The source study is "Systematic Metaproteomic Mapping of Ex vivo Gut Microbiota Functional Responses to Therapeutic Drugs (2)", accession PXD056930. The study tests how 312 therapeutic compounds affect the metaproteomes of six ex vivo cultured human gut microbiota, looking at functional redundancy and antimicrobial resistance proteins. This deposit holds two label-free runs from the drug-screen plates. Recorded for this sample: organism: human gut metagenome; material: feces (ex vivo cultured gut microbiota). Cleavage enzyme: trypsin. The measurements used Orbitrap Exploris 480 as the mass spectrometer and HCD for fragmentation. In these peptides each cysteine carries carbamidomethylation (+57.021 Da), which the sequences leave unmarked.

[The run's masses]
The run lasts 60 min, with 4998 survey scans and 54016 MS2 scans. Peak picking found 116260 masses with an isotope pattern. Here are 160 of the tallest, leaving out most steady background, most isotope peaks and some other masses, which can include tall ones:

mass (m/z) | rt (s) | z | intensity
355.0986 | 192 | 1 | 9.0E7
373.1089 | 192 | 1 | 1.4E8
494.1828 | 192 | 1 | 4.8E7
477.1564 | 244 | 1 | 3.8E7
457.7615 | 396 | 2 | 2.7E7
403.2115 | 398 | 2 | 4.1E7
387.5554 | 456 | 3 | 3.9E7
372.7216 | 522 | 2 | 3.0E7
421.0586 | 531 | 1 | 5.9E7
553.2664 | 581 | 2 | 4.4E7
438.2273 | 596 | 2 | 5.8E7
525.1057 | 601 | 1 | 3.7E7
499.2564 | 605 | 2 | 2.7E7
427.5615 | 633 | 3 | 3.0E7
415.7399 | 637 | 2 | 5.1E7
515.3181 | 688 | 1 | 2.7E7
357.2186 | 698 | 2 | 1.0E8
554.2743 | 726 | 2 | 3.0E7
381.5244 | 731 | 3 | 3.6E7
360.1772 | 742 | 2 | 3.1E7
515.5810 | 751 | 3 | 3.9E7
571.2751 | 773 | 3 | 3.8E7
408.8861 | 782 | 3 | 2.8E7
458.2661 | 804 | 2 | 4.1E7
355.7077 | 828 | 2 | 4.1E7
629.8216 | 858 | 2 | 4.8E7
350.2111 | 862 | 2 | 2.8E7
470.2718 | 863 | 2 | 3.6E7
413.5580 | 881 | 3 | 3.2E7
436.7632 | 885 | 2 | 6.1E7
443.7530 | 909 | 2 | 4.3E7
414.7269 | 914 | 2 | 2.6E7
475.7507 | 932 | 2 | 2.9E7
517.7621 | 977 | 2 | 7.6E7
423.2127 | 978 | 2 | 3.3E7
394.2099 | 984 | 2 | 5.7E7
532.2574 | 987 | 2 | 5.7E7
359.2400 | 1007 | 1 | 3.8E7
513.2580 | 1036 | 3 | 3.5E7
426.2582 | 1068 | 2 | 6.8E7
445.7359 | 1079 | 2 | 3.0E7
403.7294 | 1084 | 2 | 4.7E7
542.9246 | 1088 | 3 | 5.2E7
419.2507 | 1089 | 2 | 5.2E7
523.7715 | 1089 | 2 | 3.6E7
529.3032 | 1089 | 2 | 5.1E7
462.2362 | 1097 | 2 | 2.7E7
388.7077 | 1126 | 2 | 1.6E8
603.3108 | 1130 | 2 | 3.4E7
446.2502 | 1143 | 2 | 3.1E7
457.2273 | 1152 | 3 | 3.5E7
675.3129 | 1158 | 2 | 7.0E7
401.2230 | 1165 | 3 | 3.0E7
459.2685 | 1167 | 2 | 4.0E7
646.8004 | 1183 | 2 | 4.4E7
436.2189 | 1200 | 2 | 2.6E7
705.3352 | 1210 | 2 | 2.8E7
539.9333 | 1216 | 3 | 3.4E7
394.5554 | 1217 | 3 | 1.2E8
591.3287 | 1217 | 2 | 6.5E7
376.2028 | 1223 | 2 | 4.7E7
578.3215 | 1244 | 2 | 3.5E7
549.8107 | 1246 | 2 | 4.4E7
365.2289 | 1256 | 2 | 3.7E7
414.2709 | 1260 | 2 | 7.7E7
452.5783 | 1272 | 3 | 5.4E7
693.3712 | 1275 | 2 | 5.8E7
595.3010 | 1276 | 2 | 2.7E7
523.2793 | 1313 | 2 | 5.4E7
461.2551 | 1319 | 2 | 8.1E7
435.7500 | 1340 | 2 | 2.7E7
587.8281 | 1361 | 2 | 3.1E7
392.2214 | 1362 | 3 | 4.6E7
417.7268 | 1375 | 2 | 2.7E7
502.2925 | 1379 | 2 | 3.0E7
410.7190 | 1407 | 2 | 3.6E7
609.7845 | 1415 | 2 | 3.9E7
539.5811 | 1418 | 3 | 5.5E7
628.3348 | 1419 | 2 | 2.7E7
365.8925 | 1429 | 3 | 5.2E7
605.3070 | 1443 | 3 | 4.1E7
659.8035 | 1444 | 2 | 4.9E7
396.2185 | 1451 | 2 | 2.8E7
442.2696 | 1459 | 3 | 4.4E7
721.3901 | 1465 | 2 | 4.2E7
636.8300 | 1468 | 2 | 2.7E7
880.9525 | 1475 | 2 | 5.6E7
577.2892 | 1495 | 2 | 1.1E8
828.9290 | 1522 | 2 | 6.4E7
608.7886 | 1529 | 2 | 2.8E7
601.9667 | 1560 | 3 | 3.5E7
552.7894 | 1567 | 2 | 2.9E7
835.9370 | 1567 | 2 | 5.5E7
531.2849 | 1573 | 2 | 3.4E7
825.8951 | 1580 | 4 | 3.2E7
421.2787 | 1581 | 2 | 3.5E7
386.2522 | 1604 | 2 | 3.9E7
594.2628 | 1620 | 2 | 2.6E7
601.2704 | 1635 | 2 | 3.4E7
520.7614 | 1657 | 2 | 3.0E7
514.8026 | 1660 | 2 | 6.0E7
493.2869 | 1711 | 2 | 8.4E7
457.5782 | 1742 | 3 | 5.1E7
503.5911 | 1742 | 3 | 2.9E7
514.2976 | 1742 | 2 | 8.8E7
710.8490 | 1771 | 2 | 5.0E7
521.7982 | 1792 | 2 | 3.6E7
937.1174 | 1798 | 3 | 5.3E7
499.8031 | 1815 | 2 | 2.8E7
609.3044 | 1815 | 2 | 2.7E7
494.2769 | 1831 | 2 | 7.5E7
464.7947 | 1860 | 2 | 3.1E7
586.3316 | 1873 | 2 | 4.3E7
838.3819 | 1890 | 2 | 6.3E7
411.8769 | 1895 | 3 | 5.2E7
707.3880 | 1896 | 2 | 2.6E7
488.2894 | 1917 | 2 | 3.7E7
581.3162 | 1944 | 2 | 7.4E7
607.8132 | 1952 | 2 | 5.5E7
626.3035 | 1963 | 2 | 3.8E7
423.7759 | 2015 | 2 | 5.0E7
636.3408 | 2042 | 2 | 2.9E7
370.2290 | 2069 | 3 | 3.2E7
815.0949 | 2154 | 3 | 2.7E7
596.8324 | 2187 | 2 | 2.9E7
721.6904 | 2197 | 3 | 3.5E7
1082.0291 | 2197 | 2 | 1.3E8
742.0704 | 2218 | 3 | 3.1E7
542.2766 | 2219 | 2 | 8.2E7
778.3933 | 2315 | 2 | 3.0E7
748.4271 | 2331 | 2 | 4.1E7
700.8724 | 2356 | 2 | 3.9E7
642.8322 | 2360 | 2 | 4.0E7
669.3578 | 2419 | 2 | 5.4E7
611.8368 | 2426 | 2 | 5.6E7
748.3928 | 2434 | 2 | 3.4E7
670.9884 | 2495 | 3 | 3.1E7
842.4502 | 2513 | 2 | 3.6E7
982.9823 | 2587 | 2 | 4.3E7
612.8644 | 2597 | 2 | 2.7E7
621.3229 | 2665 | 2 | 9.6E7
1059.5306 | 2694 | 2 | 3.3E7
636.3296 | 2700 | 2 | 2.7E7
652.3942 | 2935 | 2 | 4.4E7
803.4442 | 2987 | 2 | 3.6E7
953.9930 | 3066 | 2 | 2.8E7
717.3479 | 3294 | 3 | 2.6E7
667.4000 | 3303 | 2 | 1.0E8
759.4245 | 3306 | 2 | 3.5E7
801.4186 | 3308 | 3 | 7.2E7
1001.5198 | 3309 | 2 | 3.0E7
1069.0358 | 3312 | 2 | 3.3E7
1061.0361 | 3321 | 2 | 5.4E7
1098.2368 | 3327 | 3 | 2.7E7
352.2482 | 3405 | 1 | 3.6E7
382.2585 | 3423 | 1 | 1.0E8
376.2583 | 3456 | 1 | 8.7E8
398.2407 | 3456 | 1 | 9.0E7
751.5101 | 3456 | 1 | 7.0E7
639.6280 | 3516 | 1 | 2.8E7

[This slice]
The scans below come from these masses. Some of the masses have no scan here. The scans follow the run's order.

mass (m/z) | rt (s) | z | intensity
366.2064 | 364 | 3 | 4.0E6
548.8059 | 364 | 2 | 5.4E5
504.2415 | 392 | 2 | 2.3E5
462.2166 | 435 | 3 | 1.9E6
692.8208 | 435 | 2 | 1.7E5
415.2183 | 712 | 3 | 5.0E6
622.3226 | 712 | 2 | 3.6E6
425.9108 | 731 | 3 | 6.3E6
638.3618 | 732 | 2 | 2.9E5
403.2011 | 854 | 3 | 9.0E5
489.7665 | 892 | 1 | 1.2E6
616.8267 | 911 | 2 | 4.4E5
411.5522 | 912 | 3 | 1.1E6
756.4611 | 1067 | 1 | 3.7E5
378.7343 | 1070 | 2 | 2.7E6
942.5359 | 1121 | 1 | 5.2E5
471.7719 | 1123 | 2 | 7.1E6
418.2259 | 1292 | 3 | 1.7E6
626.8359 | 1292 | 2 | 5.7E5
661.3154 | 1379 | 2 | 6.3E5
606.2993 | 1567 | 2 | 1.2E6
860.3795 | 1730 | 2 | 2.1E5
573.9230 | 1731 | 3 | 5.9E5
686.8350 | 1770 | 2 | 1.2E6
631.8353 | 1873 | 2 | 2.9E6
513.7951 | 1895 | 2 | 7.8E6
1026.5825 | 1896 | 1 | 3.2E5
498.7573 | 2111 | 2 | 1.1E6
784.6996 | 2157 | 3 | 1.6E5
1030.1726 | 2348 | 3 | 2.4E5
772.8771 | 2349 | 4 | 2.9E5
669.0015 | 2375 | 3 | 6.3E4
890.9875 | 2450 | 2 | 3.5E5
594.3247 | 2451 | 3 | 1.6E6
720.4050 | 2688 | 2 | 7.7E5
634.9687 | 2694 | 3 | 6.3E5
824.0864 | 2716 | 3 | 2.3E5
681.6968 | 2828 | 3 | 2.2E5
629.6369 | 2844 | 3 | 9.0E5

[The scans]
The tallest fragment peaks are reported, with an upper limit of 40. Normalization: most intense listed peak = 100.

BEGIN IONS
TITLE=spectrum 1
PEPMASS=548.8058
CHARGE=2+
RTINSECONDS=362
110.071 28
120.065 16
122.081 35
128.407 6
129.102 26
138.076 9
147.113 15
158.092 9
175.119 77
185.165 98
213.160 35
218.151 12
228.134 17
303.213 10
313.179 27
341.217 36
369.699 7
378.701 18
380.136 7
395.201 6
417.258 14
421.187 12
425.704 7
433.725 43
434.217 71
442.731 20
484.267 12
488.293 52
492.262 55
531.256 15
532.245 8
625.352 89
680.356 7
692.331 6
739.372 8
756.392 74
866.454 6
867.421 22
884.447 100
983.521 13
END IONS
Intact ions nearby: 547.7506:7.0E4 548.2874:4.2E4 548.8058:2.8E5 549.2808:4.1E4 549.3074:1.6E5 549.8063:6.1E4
Identified fragments: H immonium (110.071), y1-NH3 (158.092), y1 (175.119), a2 (185.165), b2 (213.160), int VQ (228.134), y2 (303.213), y5++ (313.179), b3 (341.217), y6++ (378.701), y3 (417.258), y7-NH3++ (434.217), y7++ (442.731), y4 (488.293), y8++ (492.262), y5 (625.352), b6 (680.356), y6-NH3 (739.372), y6 (756.392), y7-NH3 (867.421), y7 (884.447), y8 (983.521)
Peptide candidates:
* IVQMHANKR (confidence 99%)

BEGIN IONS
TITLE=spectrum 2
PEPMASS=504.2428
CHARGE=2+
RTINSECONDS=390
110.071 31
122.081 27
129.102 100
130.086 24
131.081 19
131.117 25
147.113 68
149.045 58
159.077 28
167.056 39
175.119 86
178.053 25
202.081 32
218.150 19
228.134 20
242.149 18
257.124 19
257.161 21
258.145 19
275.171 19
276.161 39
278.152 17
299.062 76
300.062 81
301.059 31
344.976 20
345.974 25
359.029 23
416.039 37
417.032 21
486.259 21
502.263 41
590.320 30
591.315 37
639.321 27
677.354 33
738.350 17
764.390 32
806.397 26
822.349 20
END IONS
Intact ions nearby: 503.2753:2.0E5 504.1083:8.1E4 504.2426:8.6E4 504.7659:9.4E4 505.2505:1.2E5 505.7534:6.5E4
Identified fragments: y1-H2O (129.102), y1-NH3 (130.086), y1 (147.113), b2 (202.081), y2-H2O (258.145), y4 (590.320), y6 (806.397)
Peptide candidates:
* SNTDKWEK (confidence 35%)
* SNESGSGITR (confidence 25%)
More than one sequence is compatible with the scan.

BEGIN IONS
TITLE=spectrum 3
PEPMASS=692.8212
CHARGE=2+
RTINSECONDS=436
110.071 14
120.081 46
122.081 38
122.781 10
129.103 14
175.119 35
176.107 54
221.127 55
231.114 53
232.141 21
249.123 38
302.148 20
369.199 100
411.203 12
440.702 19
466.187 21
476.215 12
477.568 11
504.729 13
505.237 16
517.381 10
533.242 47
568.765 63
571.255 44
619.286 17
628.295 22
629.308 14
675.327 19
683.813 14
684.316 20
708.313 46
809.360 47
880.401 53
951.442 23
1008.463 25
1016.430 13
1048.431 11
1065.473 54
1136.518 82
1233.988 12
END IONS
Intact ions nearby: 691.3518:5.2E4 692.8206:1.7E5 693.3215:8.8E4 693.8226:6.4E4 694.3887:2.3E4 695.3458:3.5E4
Identified fragments: H immonium (110.071), F immonium (120.081), y1 (175.119), a2 (221.127), b2-H2O (231.114), y2 (232.141), b2 (249.123), b3-H2O (302.148), y3 (369.199), y8++ (440.702), y9++ (476.215), y10++ (504.729), b6 (505.237), y11++ (533.242), y12++ (568.765), y5 (571.255), y13++ (619.286), p-H2O++ (683.813), p-NH3++ (684.316), y6 (708.313), y7 (809.360), y8 (880.401), y9 (951.442), y10 (1008.463), b11 (1016.430), y11 (1065.473), y12 (1136.518)
Peptide candidates:
* FTAGGAATHSDHGR (confidence 99%)

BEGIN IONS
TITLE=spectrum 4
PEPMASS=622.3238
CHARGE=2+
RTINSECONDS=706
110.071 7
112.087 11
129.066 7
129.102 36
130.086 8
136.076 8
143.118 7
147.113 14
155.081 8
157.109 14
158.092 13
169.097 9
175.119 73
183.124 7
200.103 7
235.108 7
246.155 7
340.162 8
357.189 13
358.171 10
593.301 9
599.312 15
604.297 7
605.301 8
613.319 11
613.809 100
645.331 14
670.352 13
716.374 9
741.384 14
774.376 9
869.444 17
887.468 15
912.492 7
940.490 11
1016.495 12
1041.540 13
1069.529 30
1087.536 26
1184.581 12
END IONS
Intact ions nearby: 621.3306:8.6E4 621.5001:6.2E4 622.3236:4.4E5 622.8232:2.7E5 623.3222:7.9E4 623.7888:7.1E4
Identified fragments: R-NH3 immonium (112.087), y1-H2O (157.109), y1-NH3 (158.092), y1 (175.119), int AQ (200.103), b3-NH3 (340.162), b3 (357.189), y3-NH3 (358.171), b5 (599.312), p-H2O++ (613.319), p-NH3++ (613.809), y6 (645.331), b6 (670.352), b7 (741.384), y7 (774.376), b8 (869.444), y8 (887.468), a9 (912.492), b9 (940.490), y9 (1016.495), b10 (1069.529), y10 (1087.536)
Peptide candidates:
* RAELEAAQAER (confidence 99%)

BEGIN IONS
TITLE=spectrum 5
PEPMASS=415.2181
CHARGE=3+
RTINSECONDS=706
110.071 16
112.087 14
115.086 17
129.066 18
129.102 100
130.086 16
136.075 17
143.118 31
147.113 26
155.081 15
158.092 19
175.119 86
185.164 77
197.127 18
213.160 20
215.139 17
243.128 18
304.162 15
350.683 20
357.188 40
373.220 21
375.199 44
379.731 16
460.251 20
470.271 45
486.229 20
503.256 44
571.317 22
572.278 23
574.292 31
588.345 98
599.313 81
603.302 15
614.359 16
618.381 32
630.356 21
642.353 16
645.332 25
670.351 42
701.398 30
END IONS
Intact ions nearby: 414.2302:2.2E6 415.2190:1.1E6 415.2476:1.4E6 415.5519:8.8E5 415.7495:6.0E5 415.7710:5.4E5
The same neutral mass as scan 4, at another charge and at about the same time. Shared peaks include that scan's b3, b5, b6, y1 and y6.
Identified fragments: R-NH3 immonium (112.087), y1-NH3 (158.092), y1 (175.119), y4-H2O++ (243.128), y2 (304.162), b3 (357.188), y3 (375.199), b4 (470.271), y4-NH3 (486.229), y4 (503.256), a5 (571.317), y5 (574.292), b5 (599.313), a6 (642.353), y6 (645.332), b6 (670.351)
Peptide candidates:
* RAELEAAQAER (confidence 99%)

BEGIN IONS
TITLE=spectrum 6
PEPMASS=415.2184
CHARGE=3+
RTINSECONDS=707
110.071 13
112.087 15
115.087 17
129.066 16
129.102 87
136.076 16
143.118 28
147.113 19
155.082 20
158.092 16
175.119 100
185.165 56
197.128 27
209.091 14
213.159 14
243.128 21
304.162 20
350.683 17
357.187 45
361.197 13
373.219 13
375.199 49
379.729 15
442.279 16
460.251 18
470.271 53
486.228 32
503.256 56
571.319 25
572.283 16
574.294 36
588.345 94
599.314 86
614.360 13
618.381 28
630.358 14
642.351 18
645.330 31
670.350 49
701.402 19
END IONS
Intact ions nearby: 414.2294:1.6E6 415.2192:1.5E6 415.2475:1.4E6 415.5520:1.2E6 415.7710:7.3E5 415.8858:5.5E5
Same neutral mass as scan 4, in a different charge state and at about the same time. Shared peaks include scan 4's b3, b5, b6, y1 and y6.
Identified fragments: R-NH3 immonium (112.087), y1-NH3 (158.092), y1 (175.119), y4-H2O++ (243.128), y2 (304.162), b3 (357.187), y3 (375.199), a4 (442.279), b4 (470.271), y4-NH3 (486.228), y4 (503.256), a5 (571.319), y5 (574.294), b5 (599.314), y6 (645.330), b6 (670.350)
Peptide candidates:
* RAELEAAQAER (confidence 99%)

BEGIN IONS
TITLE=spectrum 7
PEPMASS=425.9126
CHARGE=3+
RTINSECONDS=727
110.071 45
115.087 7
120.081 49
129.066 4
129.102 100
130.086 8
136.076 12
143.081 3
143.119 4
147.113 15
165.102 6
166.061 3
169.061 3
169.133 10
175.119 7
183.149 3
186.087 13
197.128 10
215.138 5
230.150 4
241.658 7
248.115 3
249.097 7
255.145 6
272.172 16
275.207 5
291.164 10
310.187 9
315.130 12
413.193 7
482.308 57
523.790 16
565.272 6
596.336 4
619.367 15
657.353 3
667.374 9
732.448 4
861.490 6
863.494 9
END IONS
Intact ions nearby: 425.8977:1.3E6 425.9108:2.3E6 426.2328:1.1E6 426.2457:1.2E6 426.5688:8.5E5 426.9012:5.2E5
Identified fragments: H immonium (110.071), y1 (175.119), b2 (230.150), y4++ (241.658), y2-NH3 (255.145), y2 (272.172), y5++ (310.187), int GQE (315.130), y4 (482.308), y9++ (523.790), y5 (619.367), b6 (657.353), y6 (732.448), y7 (861.490)
Peptide candidates:
* TKGQEIHPIPR (confidence 98%)

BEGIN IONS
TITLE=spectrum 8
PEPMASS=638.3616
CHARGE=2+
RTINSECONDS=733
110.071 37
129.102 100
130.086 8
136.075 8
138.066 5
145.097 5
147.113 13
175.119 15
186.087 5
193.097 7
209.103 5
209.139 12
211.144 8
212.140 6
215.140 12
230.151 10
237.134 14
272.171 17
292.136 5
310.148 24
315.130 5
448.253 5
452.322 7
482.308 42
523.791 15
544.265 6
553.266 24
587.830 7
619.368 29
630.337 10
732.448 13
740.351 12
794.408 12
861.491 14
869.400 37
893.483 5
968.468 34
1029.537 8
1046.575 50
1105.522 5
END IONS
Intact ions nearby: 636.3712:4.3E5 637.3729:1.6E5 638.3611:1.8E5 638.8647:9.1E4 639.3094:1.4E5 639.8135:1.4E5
The same neutral mass as scan 7, at another charge and at about the same time. Recurring here: scan 7's b2, y1, y2, y4, y5, y6, y7 and y9++.
Identified fragments: H immonium (110.071), y1 (175.119), int GQ (186.087), int PI (211.144), b2-H2O (212.140), b2 (230.151), y2 (272.171), int GQE (315.130), y4 (482.308), y9++ (523.791), b5 (544.265), y10++ (587.830), y5 (619.368), y6 (732.448), b7 (794.408), y7 (861.491), y9-NH3 (1029.537), y9 (1046.575)
Peptide candidates:
* TKGQEIHPIPR (confidence 99%)

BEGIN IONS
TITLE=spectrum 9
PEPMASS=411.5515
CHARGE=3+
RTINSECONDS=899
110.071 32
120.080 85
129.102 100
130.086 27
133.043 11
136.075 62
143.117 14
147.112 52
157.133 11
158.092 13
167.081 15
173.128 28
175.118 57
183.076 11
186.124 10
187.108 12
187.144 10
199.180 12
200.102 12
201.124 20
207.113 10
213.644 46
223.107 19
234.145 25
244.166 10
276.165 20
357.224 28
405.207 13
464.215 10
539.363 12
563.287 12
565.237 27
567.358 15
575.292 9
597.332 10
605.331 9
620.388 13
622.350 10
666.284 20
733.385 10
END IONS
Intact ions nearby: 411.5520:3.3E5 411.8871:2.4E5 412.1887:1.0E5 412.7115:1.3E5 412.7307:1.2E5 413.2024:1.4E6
Identified fragments: b2-NH3++ (120.080), C(cam) immonium (133.043), y1-NH3 (158.092), y1 (175.118), y2 (276.165), b3 (357.224), y3 (405.207), a5 (539.363), y4 (565.237), b5 (567.358), y5 (666.284)
Peptide candidates:
* VRTPLTCETR (confidence 99%)

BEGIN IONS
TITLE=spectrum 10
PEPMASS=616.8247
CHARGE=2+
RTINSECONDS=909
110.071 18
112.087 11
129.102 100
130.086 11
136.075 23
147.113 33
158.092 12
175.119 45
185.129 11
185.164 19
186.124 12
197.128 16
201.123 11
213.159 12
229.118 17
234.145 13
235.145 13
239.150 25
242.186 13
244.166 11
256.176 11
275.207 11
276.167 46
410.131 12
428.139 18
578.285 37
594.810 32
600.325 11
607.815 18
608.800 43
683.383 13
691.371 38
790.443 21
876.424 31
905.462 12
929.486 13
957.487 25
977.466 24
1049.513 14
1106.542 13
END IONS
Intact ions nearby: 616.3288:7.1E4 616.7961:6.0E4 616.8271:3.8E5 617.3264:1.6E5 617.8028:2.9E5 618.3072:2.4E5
Identified fragments: R-NH3 immonium (112.087), y1-NH3 (158.092), y1 (175.119), b2-NH3 (239.150), b2 (256.176), y2 (276.167), p-H2O++ (607.815), y7 (876.424), a8 (929.486), b8 (957.487), y8 (977.466)
Peptide candidates:
* VRTPLTCETR (confidence 90%)
Looks chimeric with: QGGSDVLSNTTR (2+), giving y5 (578.285), y6 (691.371), y7 (790.443), y8 (905.462), y11 (1106.542)

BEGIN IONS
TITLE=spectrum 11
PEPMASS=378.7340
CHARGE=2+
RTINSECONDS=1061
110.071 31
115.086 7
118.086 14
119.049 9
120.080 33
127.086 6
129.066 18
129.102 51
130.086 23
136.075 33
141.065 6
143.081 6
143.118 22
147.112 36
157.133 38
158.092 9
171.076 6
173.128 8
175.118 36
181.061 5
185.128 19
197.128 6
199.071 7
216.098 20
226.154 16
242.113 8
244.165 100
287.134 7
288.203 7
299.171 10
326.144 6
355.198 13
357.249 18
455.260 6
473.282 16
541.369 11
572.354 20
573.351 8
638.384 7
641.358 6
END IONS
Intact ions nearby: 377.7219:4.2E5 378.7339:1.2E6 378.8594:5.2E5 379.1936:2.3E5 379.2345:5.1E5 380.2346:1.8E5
Identified fragments: y1-H2O (129.102), y1-NH3 (130.086), y1 (147.112), b2-NH3 (199.071), b2 (216.098), y2-H2O (226.154), y2 (244.165), b3 (287.134), int NAL (299.171), y3 (357.249), y5 (541.369), y6-NH3 (638.384)
Peptide candidates:
* TNALLPK (confidence 99%)

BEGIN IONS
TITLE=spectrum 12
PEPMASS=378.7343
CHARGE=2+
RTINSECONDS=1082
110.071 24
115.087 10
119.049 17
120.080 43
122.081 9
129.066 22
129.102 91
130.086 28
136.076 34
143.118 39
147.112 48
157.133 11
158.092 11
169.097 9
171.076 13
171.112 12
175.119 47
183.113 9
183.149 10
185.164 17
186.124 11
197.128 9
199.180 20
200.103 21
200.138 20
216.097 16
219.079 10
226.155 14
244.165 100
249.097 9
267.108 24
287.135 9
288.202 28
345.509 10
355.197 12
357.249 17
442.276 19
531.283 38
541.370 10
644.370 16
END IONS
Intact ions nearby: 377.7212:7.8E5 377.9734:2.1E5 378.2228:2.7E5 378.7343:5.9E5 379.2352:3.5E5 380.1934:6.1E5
The same precursor as scan 11 and at about the same time. Recurring here: scan 11's b2, b3, y1, y2, y3 and y5.
Identified fragments: y1-H2O (129.102), y1-NH3 (130.086), y1 (147.112), b2 (216.097), y2-H2O (226.155), y2 (244.165), b3 (287.135), y3 (357.249), y5 (541.370)
Peptide candidates:
* TNALLPK (confidence 95%)

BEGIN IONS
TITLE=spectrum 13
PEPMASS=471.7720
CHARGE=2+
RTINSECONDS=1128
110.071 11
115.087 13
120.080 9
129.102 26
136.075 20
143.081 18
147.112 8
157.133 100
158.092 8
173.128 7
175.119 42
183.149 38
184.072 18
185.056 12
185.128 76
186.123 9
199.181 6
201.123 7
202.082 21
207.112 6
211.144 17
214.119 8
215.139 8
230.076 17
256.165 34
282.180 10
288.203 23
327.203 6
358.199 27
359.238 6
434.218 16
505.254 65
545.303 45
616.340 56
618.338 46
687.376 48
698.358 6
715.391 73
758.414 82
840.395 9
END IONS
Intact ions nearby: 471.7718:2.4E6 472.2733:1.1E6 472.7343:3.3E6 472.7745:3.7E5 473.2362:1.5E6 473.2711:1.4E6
Identified fragments: int AA-CO (115.087), int AA (143.081), a2 (157.133), y1-NH3 (158.092), y1 (175.119), b2 (185.128), int AAA (214.119), b3 (256.165), y2 (288.203), b4 (327.203), y5 (545.303), y6 (616.340), y7 (687.376), y8 (758.414)
Peptide candidates:
* ALAAAGAEIR (confidence 95%)
Looks chimeric with: NDPLAMQR (2+), giving b2 (230.076), y3 (434.218), y4 (505.254), y5 (618.338), y6 (715.391)

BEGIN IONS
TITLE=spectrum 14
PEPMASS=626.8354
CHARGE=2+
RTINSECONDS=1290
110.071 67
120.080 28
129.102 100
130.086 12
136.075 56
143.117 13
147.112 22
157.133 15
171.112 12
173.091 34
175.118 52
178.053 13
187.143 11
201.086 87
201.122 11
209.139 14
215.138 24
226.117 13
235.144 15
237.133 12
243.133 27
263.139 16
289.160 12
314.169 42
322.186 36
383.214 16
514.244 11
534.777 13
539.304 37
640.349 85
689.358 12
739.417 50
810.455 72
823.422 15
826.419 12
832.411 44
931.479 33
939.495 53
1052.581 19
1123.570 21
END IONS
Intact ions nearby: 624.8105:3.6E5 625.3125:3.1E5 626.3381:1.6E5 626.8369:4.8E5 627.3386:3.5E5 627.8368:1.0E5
Identified fragments: H immonium (110.071), int AV-CO (143.117), int AV (171.112), a2 (173.091), y1 (175.118), b2 (201.086), int VT (201.122), int EL-CO (215.138), int EL (243.133), b3 (314.169), y3 (383.214), b5 (514.244), y5 (539.304), y6 (640.349), y7 (739.417), y8 (810.455), y9 (939.495), y10 (1052.581)
Peptide candidates:
* AELEAVTGVAHR (confidence 99%)

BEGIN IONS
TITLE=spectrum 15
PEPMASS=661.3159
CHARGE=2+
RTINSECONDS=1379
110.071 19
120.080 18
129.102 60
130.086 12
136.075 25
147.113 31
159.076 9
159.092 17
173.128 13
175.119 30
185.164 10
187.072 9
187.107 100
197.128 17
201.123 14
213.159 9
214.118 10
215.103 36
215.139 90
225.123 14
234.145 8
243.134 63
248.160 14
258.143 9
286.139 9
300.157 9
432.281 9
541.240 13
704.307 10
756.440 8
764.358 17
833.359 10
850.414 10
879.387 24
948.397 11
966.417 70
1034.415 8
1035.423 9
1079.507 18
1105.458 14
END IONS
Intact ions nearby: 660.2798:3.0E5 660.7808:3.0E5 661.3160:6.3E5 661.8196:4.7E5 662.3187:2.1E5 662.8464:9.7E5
Identified fragments: y1-H2O (129.102), y1-NH3 (130.086), y1 (147.113), int DA-CO (159.076), int IS-CO (173.128), int DA (187.072), int IS (201.123), a2 (215.139), b2-H2O (225.123), b2 (243.134), y2 (248.160), int DAI (300.157), y4 (432.281), y7 (764.358), y8 (879.387), y9 (966.417), y10 (1079.507)
Peptide candidates:
* ELISN(deam)GCDAITK (confidence 99%)

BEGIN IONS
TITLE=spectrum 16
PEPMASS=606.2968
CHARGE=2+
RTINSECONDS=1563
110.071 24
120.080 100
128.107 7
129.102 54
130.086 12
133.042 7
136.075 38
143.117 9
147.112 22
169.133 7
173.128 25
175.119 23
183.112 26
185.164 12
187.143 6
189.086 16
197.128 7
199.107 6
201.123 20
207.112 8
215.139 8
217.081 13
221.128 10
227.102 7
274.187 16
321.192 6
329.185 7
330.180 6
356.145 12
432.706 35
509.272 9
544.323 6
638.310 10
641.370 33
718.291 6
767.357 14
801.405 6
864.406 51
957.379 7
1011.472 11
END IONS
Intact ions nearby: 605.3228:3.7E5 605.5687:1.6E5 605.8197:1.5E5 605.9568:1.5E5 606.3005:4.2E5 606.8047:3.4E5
Identified fragments: F immonium (120.080), y1-H2O (129.102), y1-NH3 (130.086), Y immonium (136.075), y1 (147.112), a2 (173.128), b2-H2O (183.112), int PE-CO (199.107), b2 (201.123), int PE (227.102), b3-H2O (330.180), int PEE (356.145), y7++ (432.706), y4 (509.272), y5 (638.310), y6 (767.357), y7 (864.406), y8 (1011.472)
Peptide candidates:
* VTFPEEYQAK (confidence 90%)

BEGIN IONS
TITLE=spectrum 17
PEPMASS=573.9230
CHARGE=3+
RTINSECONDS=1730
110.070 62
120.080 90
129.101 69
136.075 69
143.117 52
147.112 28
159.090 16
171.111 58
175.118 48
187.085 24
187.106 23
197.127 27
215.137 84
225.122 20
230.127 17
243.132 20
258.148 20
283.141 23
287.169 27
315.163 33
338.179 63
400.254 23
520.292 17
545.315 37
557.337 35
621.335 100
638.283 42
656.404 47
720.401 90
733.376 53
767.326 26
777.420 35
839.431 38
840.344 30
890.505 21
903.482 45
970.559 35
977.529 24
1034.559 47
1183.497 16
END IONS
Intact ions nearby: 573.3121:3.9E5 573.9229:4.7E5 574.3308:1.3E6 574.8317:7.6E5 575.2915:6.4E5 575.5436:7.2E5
Identified fragments: H immonium (110.070), Y immonium (136.075), W immonium (159.090), y1 (175.118), a2 (230.127), y2 (338.179), y5 (638.283), y6 (767.326), b8 (840.344), y10 (1183.497)
Peptide candidates:
* AWAAHGMDIEGQDYR (confidence 90%)

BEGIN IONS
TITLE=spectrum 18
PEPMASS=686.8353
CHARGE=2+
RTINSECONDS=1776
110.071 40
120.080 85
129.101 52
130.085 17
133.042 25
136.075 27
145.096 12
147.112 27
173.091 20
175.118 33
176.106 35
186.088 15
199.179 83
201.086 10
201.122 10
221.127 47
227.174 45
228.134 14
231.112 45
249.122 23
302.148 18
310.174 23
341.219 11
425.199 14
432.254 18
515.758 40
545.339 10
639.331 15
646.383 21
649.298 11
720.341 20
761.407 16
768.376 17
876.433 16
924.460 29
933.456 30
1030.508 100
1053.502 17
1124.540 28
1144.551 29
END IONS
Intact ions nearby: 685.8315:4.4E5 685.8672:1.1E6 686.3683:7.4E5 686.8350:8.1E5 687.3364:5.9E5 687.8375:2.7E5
Identified fragments: F immonium (120.080), y1-H2O (129.101), y1-NH3 (130.085), Y immonium (136.075), y1 (147.112), a2 (221.127), b2-H2O (231.112), b2 (249.122), b3-H2O (302.148), y2 (310.174), y3 (425.199), y5 (639.331), y6 (768.376), y8 (924.460), y9 (1053.502), y10 (1124.540)
Peptide candidates:
* FTAEGVETIDYK (confidence 99%)
Looks chimeric with: LINPGDDTLASVR (2+), giving y1 (175.118), b2 (227.174), b3 (341.219), y4 (432.254), y5 (545.339), y6 (646.383), y7 (761.407), y8 (876.433), y9 (933.456), y10 (1030.508), y11 (1144.551)

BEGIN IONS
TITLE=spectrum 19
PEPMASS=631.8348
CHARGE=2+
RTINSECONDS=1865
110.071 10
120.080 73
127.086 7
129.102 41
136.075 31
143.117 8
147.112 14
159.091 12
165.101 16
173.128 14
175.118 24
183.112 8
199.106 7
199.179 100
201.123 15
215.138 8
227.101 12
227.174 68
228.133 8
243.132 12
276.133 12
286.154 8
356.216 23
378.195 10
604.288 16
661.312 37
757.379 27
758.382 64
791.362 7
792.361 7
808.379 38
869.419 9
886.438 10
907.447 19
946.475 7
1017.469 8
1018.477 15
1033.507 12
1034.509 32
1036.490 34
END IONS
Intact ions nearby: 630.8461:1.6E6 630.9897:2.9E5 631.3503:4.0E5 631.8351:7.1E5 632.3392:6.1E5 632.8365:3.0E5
Identified fragments: F immonium (120.080), y1-H2O (129.102), y1 (147.112), int PE-CO (199.106), a2 (199.179), int IE-CO (215.138), int PE (227.101), b2 (227.174), int IE (243.132), b3 (356.216), y4 (378.195), y6 (604.288), y7 (661.312), y8 (808.379), y9 (907.447), y10-H2O (1018.477), y10 (1036.490)
Peptide candidates:
* IIEVFGPESSGK (confidence 99%)

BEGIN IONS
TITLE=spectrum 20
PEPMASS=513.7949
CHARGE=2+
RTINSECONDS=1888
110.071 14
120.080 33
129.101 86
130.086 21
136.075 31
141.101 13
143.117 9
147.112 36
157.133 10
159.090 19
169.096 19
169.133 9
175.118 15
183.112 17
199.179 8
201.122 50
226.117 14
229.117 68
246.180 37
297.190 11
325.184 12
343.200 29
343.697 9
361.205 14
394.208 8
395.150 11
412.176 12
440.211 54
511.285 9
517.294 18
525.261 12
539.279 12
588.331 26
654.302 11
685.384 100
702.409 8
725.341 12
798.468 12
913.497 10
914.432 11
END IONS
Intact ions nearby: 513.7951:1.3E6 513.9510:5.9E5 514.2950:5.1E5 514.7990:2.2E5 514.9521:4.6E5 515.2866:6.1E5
Identified fragments: y1-H2O (129.101), y1-NH3 (130.086), int PA-CO (141.101), y1 (147.112), int PA (169.096), a2 (201.122), int PAG (226.117), b2 (229.117), y2 (246.180), int PAGV (325.184), y7++ (343.200), y3 (361.205), int PAGVD (440.211), y5 (517.294), int PAGVDV (539.279), y6 (588.331), y7 (685.384), y8 (798.468), y9 (913.497)
Peptide candidates:
* LDLPAGVDVK (confidence 99%)

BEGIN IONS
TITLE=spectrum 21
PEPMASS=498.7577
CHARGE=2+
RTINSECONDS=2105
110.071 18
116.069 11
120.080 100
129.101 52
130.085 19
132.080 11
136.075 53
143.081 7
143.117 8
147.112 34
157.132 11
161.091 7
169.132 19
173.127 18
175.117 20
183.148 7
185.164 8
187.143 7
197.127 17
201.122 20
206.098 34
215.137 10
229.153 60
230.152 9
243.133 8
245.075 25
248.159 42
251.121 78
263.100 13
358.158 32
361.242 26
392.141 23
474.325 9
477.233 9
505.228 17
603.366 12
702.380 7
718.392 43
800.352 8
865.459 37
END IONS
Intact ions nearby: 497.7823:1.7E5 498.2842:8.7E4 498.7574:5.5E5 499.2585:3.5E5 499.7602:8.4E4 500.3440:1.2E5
Identified fragments: F immonium (120.080), y1-H2O (129.101), y1-NH3 (130.085), y1 (147.112), int LT-CO (187.143), int LT-H2O (197.127), int LT (215.137), y4-NH3++ (229.153), int EL (243.133), int DE (245.075), y2 (248.159), a2 (251.121), int FD (263.100), int DEL (358.158), y3 (361.242), int FDE (392.141), y4 (474.325), int FDEL (505.228), y5 (603.366), y6 (718.392), y7 (865.459)
Peptide candidates:
* MFDELLTK (confidence 99%)

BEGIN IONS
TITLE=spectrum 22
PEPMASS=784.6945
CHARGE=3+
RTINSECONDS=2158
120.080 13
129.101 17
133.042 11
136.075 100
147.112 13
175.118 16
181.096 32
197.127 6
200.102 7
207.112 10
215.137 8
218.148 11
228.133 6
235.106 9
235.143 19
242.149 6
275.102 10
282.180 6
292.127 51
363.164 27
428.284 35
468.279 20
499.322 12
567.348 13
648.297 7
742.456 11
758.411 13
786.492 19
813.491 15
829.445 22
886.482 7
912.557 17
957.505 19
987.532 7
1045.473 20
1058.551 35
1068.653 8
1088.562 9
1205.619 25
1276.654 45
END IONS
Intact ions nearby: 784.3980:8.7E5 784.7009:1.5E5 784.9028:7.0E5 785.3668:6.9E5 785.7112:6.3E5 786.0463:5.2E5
Identified fragments: F immonium (120.080), C(cam) immonium (133.042), Y immonium (136.075), y1 (175.118), a2 (235.143), y17++ (1045.473), y9-NH3 (1058.551), y10-NH3 (1205.619)
Peptide candidates:
* YVSDSFRDCFALECEAVKR (confidence 60%)
Looks chimeric with: YAGQDIVSNASCTTNCLAPLAK (3+), giving y1 (147.112), y2 (218.148), b2 (235.106), b3 (292.127), y4 (428.284), y5 (499.322), b6 (648.297), y8 (886.482), y9 (987.532)

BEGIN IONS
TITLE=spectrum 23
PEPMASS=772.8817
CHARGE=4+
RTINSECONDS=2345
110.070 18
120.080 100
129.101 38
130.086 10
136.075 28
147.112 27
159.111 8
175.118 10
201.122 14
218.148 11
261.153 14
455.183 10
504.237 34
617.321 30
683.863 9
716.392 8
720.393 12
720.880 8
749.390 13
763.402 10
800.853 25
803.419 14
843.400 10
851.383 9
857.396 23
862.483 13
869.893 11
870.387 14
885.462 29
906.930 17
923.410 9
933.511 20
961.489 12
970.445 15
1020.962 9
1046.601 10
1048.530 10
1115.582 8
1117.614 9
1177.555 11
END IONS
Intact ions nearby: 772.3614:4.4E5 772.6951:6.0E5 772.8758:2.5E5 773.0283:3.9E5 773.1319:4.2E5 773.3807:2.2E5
Identified fragments: H immonium (110.070), y1-H2O (129.101), y1-NH3 (130.086), Y immonium (136.075), y1 (147.112), int VT (201.122), y2 (261.153), b4 (455.183), y5 (504.237), y6 (617.321), y7 (716.392), b14++ (800.853), y8 (803.419), b15++ (857.396), b16++ (906.930), b8 (923.410), y10 (961.489), y12 (1177.555)
Peptide candidates:
* TSEHPEIEKYVGDDIVVTDGTSVLGADNK (confidence 90%)

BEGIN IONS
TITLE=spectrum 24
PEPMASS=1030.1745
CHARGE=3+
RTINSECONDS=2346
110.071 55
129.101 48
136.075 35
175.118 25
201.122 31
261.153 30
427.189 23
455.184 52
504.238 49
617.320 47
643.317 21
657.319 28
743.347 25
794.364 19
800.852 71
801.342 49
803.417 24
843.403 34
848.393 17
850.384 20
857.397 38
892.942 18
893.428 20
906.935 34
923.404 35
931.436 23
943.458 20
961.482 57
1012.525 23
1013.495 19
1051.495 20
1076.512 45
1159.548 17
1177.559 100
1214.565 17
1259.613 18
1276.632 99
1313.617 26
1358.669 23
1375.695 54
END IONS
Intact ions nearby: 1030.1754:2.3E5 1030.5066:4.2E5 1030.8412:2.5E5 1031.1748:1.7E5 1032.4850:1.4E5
The same neutral mass as scan 23, at another charge and at about the same time. The peaks in common include scan 23's b15++, b16++, y2, y5, y6, y8, y10 and y12.
Identified fragments: H immonium (110.071), y1-H2O (129.101), Y immonium (136.075), int VT (201.122), y2 (261.153), a4 (427.189), b4 (455.184), y5 (504.238), y6 (617.320), b11++ (657.319), b13++ (743.347), b7 (794.364), b14++ (800.852), y8 (803.417), b15-H2O++ (848.393), b15++ (857.397), b16++ (906.935), b8 (923.404), y10 (961.482), b9 (1051.495), y11 (1076.512), y12-H2O (1159.548), y12 (1177.559), b10 (1214.565), y13-NH3 (1259.613), y13 (1276.632), b11 (1313.617), y14-NH3 (1358.669), y14 (1375.695)
Peptide candidates:
* TSEHPEIEKYVGDDIVVTDGTSVLGADNK (confidence 99%)

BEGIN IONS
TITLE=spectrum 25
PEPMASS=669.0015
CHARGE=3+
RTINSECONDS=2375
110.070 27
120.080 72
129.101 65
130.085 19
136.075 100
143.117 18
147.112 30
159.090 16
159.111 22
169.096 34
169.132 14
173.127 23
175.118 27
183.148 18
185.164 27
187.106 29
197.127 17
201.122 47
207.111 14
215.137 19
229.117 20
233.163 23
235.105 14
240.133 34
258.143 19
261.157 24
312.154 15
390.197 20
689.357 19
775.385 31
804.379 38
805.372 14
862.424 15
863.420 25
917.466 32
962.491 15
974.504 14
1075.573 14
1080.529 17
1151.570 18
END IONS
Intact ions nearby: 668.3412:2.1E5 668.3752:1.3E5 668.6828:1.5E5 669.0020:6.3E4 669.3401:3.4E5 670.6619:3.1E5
Identified fragments: Y immonium (136.075), y1 (175.118), a2 (201.122), b2 (229.117), int VDP (312.154), y7 (775.385)
Peptide candidates:
* DIASQGIYPAVDPLDSTSR (confidence 60%)
Looks chimeric with: VSAYIDWINEK (2+), giving y1 (147.112), b2 (187.106), b3 (258.143), y3 (390.197), y5 (689.357), y8 (1080.529), y9 (1151.570)

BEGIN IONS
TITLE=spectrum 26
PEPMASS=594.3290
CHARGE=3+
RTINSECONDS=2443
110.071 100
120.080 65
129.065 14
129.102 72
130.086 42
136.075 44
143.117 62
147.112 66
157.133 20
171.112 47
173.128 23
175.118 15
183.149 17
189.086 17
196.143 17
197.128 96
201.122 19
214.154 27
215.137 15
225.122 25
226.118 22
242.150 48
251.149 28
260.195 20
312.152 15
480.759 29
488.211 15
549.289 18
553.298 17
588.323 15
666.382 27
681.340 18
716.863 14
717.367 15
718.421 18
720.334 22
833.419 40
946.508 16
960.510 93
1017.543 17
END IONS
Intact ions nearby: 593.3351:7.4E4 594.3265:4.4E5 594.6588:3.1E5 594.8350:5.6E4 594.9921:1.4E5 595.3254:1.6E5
Identified fragments: H immonium (110.071), F immonium (120.080), y1-H2O (129.102), y1-NH3 (130.086), y1 (147.112), int TL-H2O (197.128), a2 (214.154), int TL (215.137), b2-NH3 (225.122), int PQ (226.118), b2 (242.150), int LH (251.149), y2 (260.195), y9++ (480.759), int PQFD (488.211), y10++ (549.289), b5-H2O (553.298), p-H2O+++ (588.323), b6-H2O (666.382), b12-H2O++ (681.340), b13-H2O++ (716.863), b13-H2O++ iso1 (717.367), y9 (960.510)
Peptide candidates:
* QLDTLLHPQFDAAALK (confidence 90%)

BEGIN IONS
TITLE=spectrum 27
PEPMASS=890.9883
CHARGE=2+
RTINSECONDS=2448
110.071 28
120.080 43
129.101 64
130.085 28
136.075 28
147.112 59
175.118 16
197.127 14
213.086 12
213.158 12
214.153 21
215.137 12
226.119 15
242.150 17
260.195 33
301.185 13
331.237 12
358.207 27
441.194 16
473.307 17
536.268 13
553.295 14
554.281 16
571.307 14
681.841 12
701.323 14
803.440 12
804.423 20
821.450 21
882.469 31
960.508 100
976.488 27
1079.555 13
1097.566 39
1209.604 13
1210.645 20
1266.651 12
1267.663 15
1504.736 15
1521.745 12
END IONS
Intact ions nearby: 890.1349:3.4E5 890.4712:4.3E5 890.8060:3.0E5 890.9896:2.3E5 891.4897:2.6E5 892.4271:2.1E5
Same neutral mass as scan 26, at another charge and at about the same time. Recurring here: that scan's b2, y1, y2 and y9.
Identified fragments: H immonium (110.071), F immonium (120.080), y1-H2O (129.101), y1-NH3 (130.085), y1 (147.112), int TL-H2O (197.127), a2 (214.153), int TL (215.137), int PQ (226.119), b2 (242.150), y2 (260.195), y3 (331.237), b4-NH3 (441.194), y5 (473.307), b5-H2O (553.295), b5-NH3 (554.281), b5 (571.307), b12-NH3++ (681.841), b7-H2O (803.440), b7-NH3 (804.423), b7 (821.450), p-NH3++ (882.469), y9 (960.508), y10-H2O (1079.555), y10 (1097.566), y11 (1210.645), b14-NH3 (1504.736), b14 (1521.745)
Peptide candidates:
* QLDTLLHPQFDAAALK (confidence 99%)

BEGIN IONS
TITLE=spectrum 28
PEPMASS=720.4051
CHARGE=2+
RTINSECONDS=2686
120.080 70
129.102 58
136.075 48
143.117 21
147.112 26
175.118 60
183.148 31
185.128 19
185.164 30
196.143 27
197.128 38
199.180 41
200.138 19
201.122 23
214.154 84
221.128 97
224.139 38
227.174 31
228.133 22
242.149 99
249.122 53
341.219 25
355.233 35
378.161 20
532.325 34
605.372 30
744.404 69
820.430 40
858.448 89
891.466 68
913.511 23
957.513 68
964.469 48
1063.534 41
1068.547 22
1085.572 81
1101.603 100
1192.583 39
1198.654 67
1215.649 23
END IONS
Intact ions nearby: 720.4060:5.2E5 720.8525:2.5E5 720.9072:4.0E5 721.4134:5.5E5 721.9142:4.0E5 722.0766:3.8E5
Identified fragments: y1 (175.118), int LI-CO (199.180), int QV-CO (200.138), a2 (214.154), b2-H2O (224.139), int LI (227.174), int QV (228.133), b2 (242.149), int IQV (341.219), b3 (355.233), y4 (532.325), y6 (744.404), y7 (858.448), y8 (957.513), y9-NH3 (1068.547), y9 (1085.572), y10 (1198.654)
Peptide candidates:
* QLIQVNPDILMR (confidence 99%)

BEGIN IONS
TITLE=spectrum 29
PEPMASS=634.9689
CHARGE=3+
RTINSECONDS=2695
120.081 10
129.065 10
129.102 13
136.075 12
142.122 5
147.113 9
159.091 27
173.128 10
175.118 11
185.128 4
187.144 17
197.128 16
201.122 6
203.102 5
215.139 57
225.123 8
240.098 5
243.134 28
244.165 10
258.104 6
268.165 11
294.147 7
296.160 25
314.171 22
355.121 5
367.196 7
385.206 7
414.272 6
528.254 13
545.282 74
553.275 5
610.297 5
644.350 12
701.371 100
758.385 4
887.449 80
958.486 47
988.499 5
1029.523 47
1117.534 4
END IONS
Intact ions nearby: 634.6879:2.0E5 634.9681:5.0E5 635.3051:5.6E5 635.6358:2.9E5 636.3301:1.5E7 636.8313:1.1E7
Identified fragments: y1-H2O (129.102), y1 (147.113), a2 (187.144), b2-H2O (197.128), b2 (215.139), y2 (294.147), y6 (758.385), y8 (988.499), y9 (1117.534)
Peptide candidates:
* ITEQDAQEMVDHLVM(ox)K (confidence 90%)

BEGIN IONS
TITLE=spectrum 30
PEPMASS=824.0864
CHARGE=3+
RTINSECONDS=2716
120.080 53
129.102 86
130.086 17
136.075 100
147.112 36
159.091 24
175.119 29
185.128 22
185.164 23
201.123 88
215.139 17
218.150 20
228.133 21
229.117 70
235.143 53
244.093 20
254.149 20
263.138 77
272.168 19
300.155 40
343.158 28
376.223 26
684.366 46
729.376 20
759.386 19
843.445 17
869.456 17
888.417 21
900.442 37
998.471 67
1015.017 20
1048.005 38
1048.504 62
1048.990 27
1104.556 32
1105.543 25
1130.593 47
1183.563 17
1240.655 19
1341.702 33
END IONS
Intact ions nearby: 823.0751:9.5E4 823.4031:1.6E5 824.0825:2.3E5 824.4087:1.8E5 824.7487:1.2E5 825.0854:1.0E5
Identified fragments: y1-H2O (129.102), y1-NH3 (130.086), y1 (147.112), a2 (201.123), y2 (218.150), b2 (229.117), b3 (343.158), y13++ (729.376), b8 (900.442), y18++ (1015.017)
Peptide candidates:
* DLNVDTEIIGCPIIREEDGLAK (confidence 90%)

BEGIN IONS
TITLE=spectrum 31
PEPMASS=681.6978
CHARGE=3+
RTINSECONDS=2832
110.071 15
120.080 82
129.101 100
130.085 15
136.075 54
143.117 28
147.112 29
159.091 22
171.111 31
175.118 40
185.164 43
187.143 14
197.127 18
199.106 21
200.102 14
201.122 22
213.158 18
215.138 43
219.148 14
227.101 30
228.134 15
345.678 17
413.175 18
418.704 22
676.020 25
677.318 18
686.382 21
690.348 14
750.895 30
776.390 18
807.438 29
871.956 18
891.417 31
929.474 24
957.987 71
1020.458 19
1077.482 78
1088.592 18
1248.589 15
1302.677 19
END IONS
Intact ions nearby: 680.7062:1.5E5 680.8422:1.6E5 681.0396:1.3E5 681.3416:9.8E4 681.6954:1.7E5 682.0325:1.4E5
Identified fragments: y1 (175.118), y5++ (345.678), p-NH3+++ (676.020), y12++ (686.382), y5 (690.348), y13++ (750.895), y14++ (807.438), y15++ (871.956), y16++ (929.474), y17++ (957.987)
Peptide candidates:
* KGDELEAVVLAIDTERER (confidence 90%)
Looks chimeric with: LGIGEDVEEMLR (2+), giving b2 (171.111), y6 (776.390), y7 (891.417), y8 (1020.458), y9 (1077.482)

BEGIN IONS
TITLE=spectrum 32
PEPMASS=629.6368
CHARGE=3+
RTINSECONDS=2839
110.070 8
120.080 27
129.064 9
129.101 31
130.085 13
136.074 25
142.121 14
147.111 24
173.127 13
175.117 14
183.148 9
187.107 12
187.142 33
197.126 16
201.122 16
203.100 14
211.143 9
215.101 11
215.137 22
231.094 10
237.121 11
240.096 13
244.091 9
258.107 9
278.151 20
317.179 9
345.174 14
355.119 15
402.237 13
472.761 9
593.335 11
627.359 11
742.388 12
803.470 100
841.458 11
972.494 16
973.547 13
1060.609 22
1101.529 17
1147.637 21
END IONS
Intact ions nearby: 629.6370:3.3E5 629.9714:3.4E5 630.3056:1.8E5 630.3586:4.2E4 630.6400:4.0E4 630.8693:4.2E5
Against scan 29, the neutral mass is about 16.00 Da lighter. Recurring here: scan 29's b2 and y1. Shifted by that mass: scan 29's y2 to 278.151, y6 to 742.388, y8 to 972.494, y9 to 1101.529.
Identified fragments: H immonium (110.070), y1-H2O (129.101), y1-NH3 (130.085), y1 (147.111), a2 (187.142), b2-H2O (197.126), b2 (215.137), y2 (278.151), y5 (627.359), y6 (742.388), y7 (841.458), y8 (972.494), y9 (1101.529)
Peptide candidates:
* ITEQDAQEMVDHLVMK (confidence 99%)

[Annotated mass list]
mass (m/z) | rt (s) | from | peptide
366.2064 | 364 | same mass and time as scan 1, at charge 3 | IVQMHANKR
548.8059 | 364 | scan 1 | IVQMHANKR
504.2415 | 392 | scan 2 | SNTDKWEK (only a guess)
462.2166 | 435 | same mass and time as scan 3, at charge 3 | FTAGGAATHSDHGR
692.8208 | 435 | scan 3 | FTAGGAATHSDHGR
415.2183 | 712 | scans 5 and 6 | RAELEAAQAER
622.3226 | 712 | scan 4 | RAELEAAQAER
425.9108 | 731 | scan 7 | TKGQEIHPIPR
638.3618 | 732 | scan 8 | TKGQEIHPIPR
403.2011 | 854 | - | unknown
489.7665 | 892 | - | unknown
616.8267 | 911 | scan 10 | VRTPLTCETR
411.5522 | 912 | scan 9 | VRTPLTCETR
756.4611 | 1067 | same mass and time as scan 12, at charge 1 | TNALLPK
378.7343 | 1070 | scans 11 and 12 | TNALLPK
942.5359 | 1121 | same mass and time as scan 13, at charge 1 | ALAAAGAEIR
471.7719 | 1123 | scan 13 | ALAAAGAEIR
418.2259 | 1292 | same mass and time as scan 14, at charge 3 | AELEAVTGVAHR
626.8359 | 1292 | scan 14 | AELEAVTGVAHR
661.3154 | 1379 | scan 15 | ELISN(deam)GCDAITK
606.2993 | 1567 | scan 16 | VTFPEEYQAK
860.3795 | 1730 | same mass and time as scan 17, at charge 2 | AWAAHGMDIEGQDYR
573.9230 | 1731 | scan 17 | AWAAHGMDIEGQDYR
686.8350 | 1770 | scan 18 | FTAEGVETIDYK
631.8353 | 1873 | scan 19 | IIEVFGPESSGK
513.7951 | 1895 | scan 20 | LDLPAGVDVK
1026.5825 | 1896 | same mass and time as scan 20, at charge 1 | LDLPAGVDVK
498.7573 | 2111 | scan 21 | MFDELLTK
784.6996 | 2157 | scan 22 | YVSDSFRDCFALECEAVKR (uncertain)
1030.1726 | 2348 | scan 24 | TSEHPEIEKYVGDDIVVTDGTSVLGADNK
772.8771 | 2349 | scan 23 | TSEHPEIEKYVGDDIVVTDGTSVLGADNK
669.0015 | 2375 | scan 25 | DIASQGIYPAVDPLDSTSR (uncertain)
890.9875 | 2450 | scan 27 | QLDTLLHPQFDAAALK
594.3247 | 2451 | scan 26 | QLDTLLHPQFDAAALK
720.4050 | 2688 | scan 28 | QLIQVNPDILMR
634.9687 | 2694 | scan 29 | ITEQDAQEMVDHLVM(ox)K
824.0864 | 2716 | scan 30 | DLNVDTEIIGCPIIREEDGLAK
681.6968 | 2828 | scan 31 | KGDELEAVVLAIDTERER
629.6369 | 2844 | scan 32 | ITEQDAQEMVDHLVMK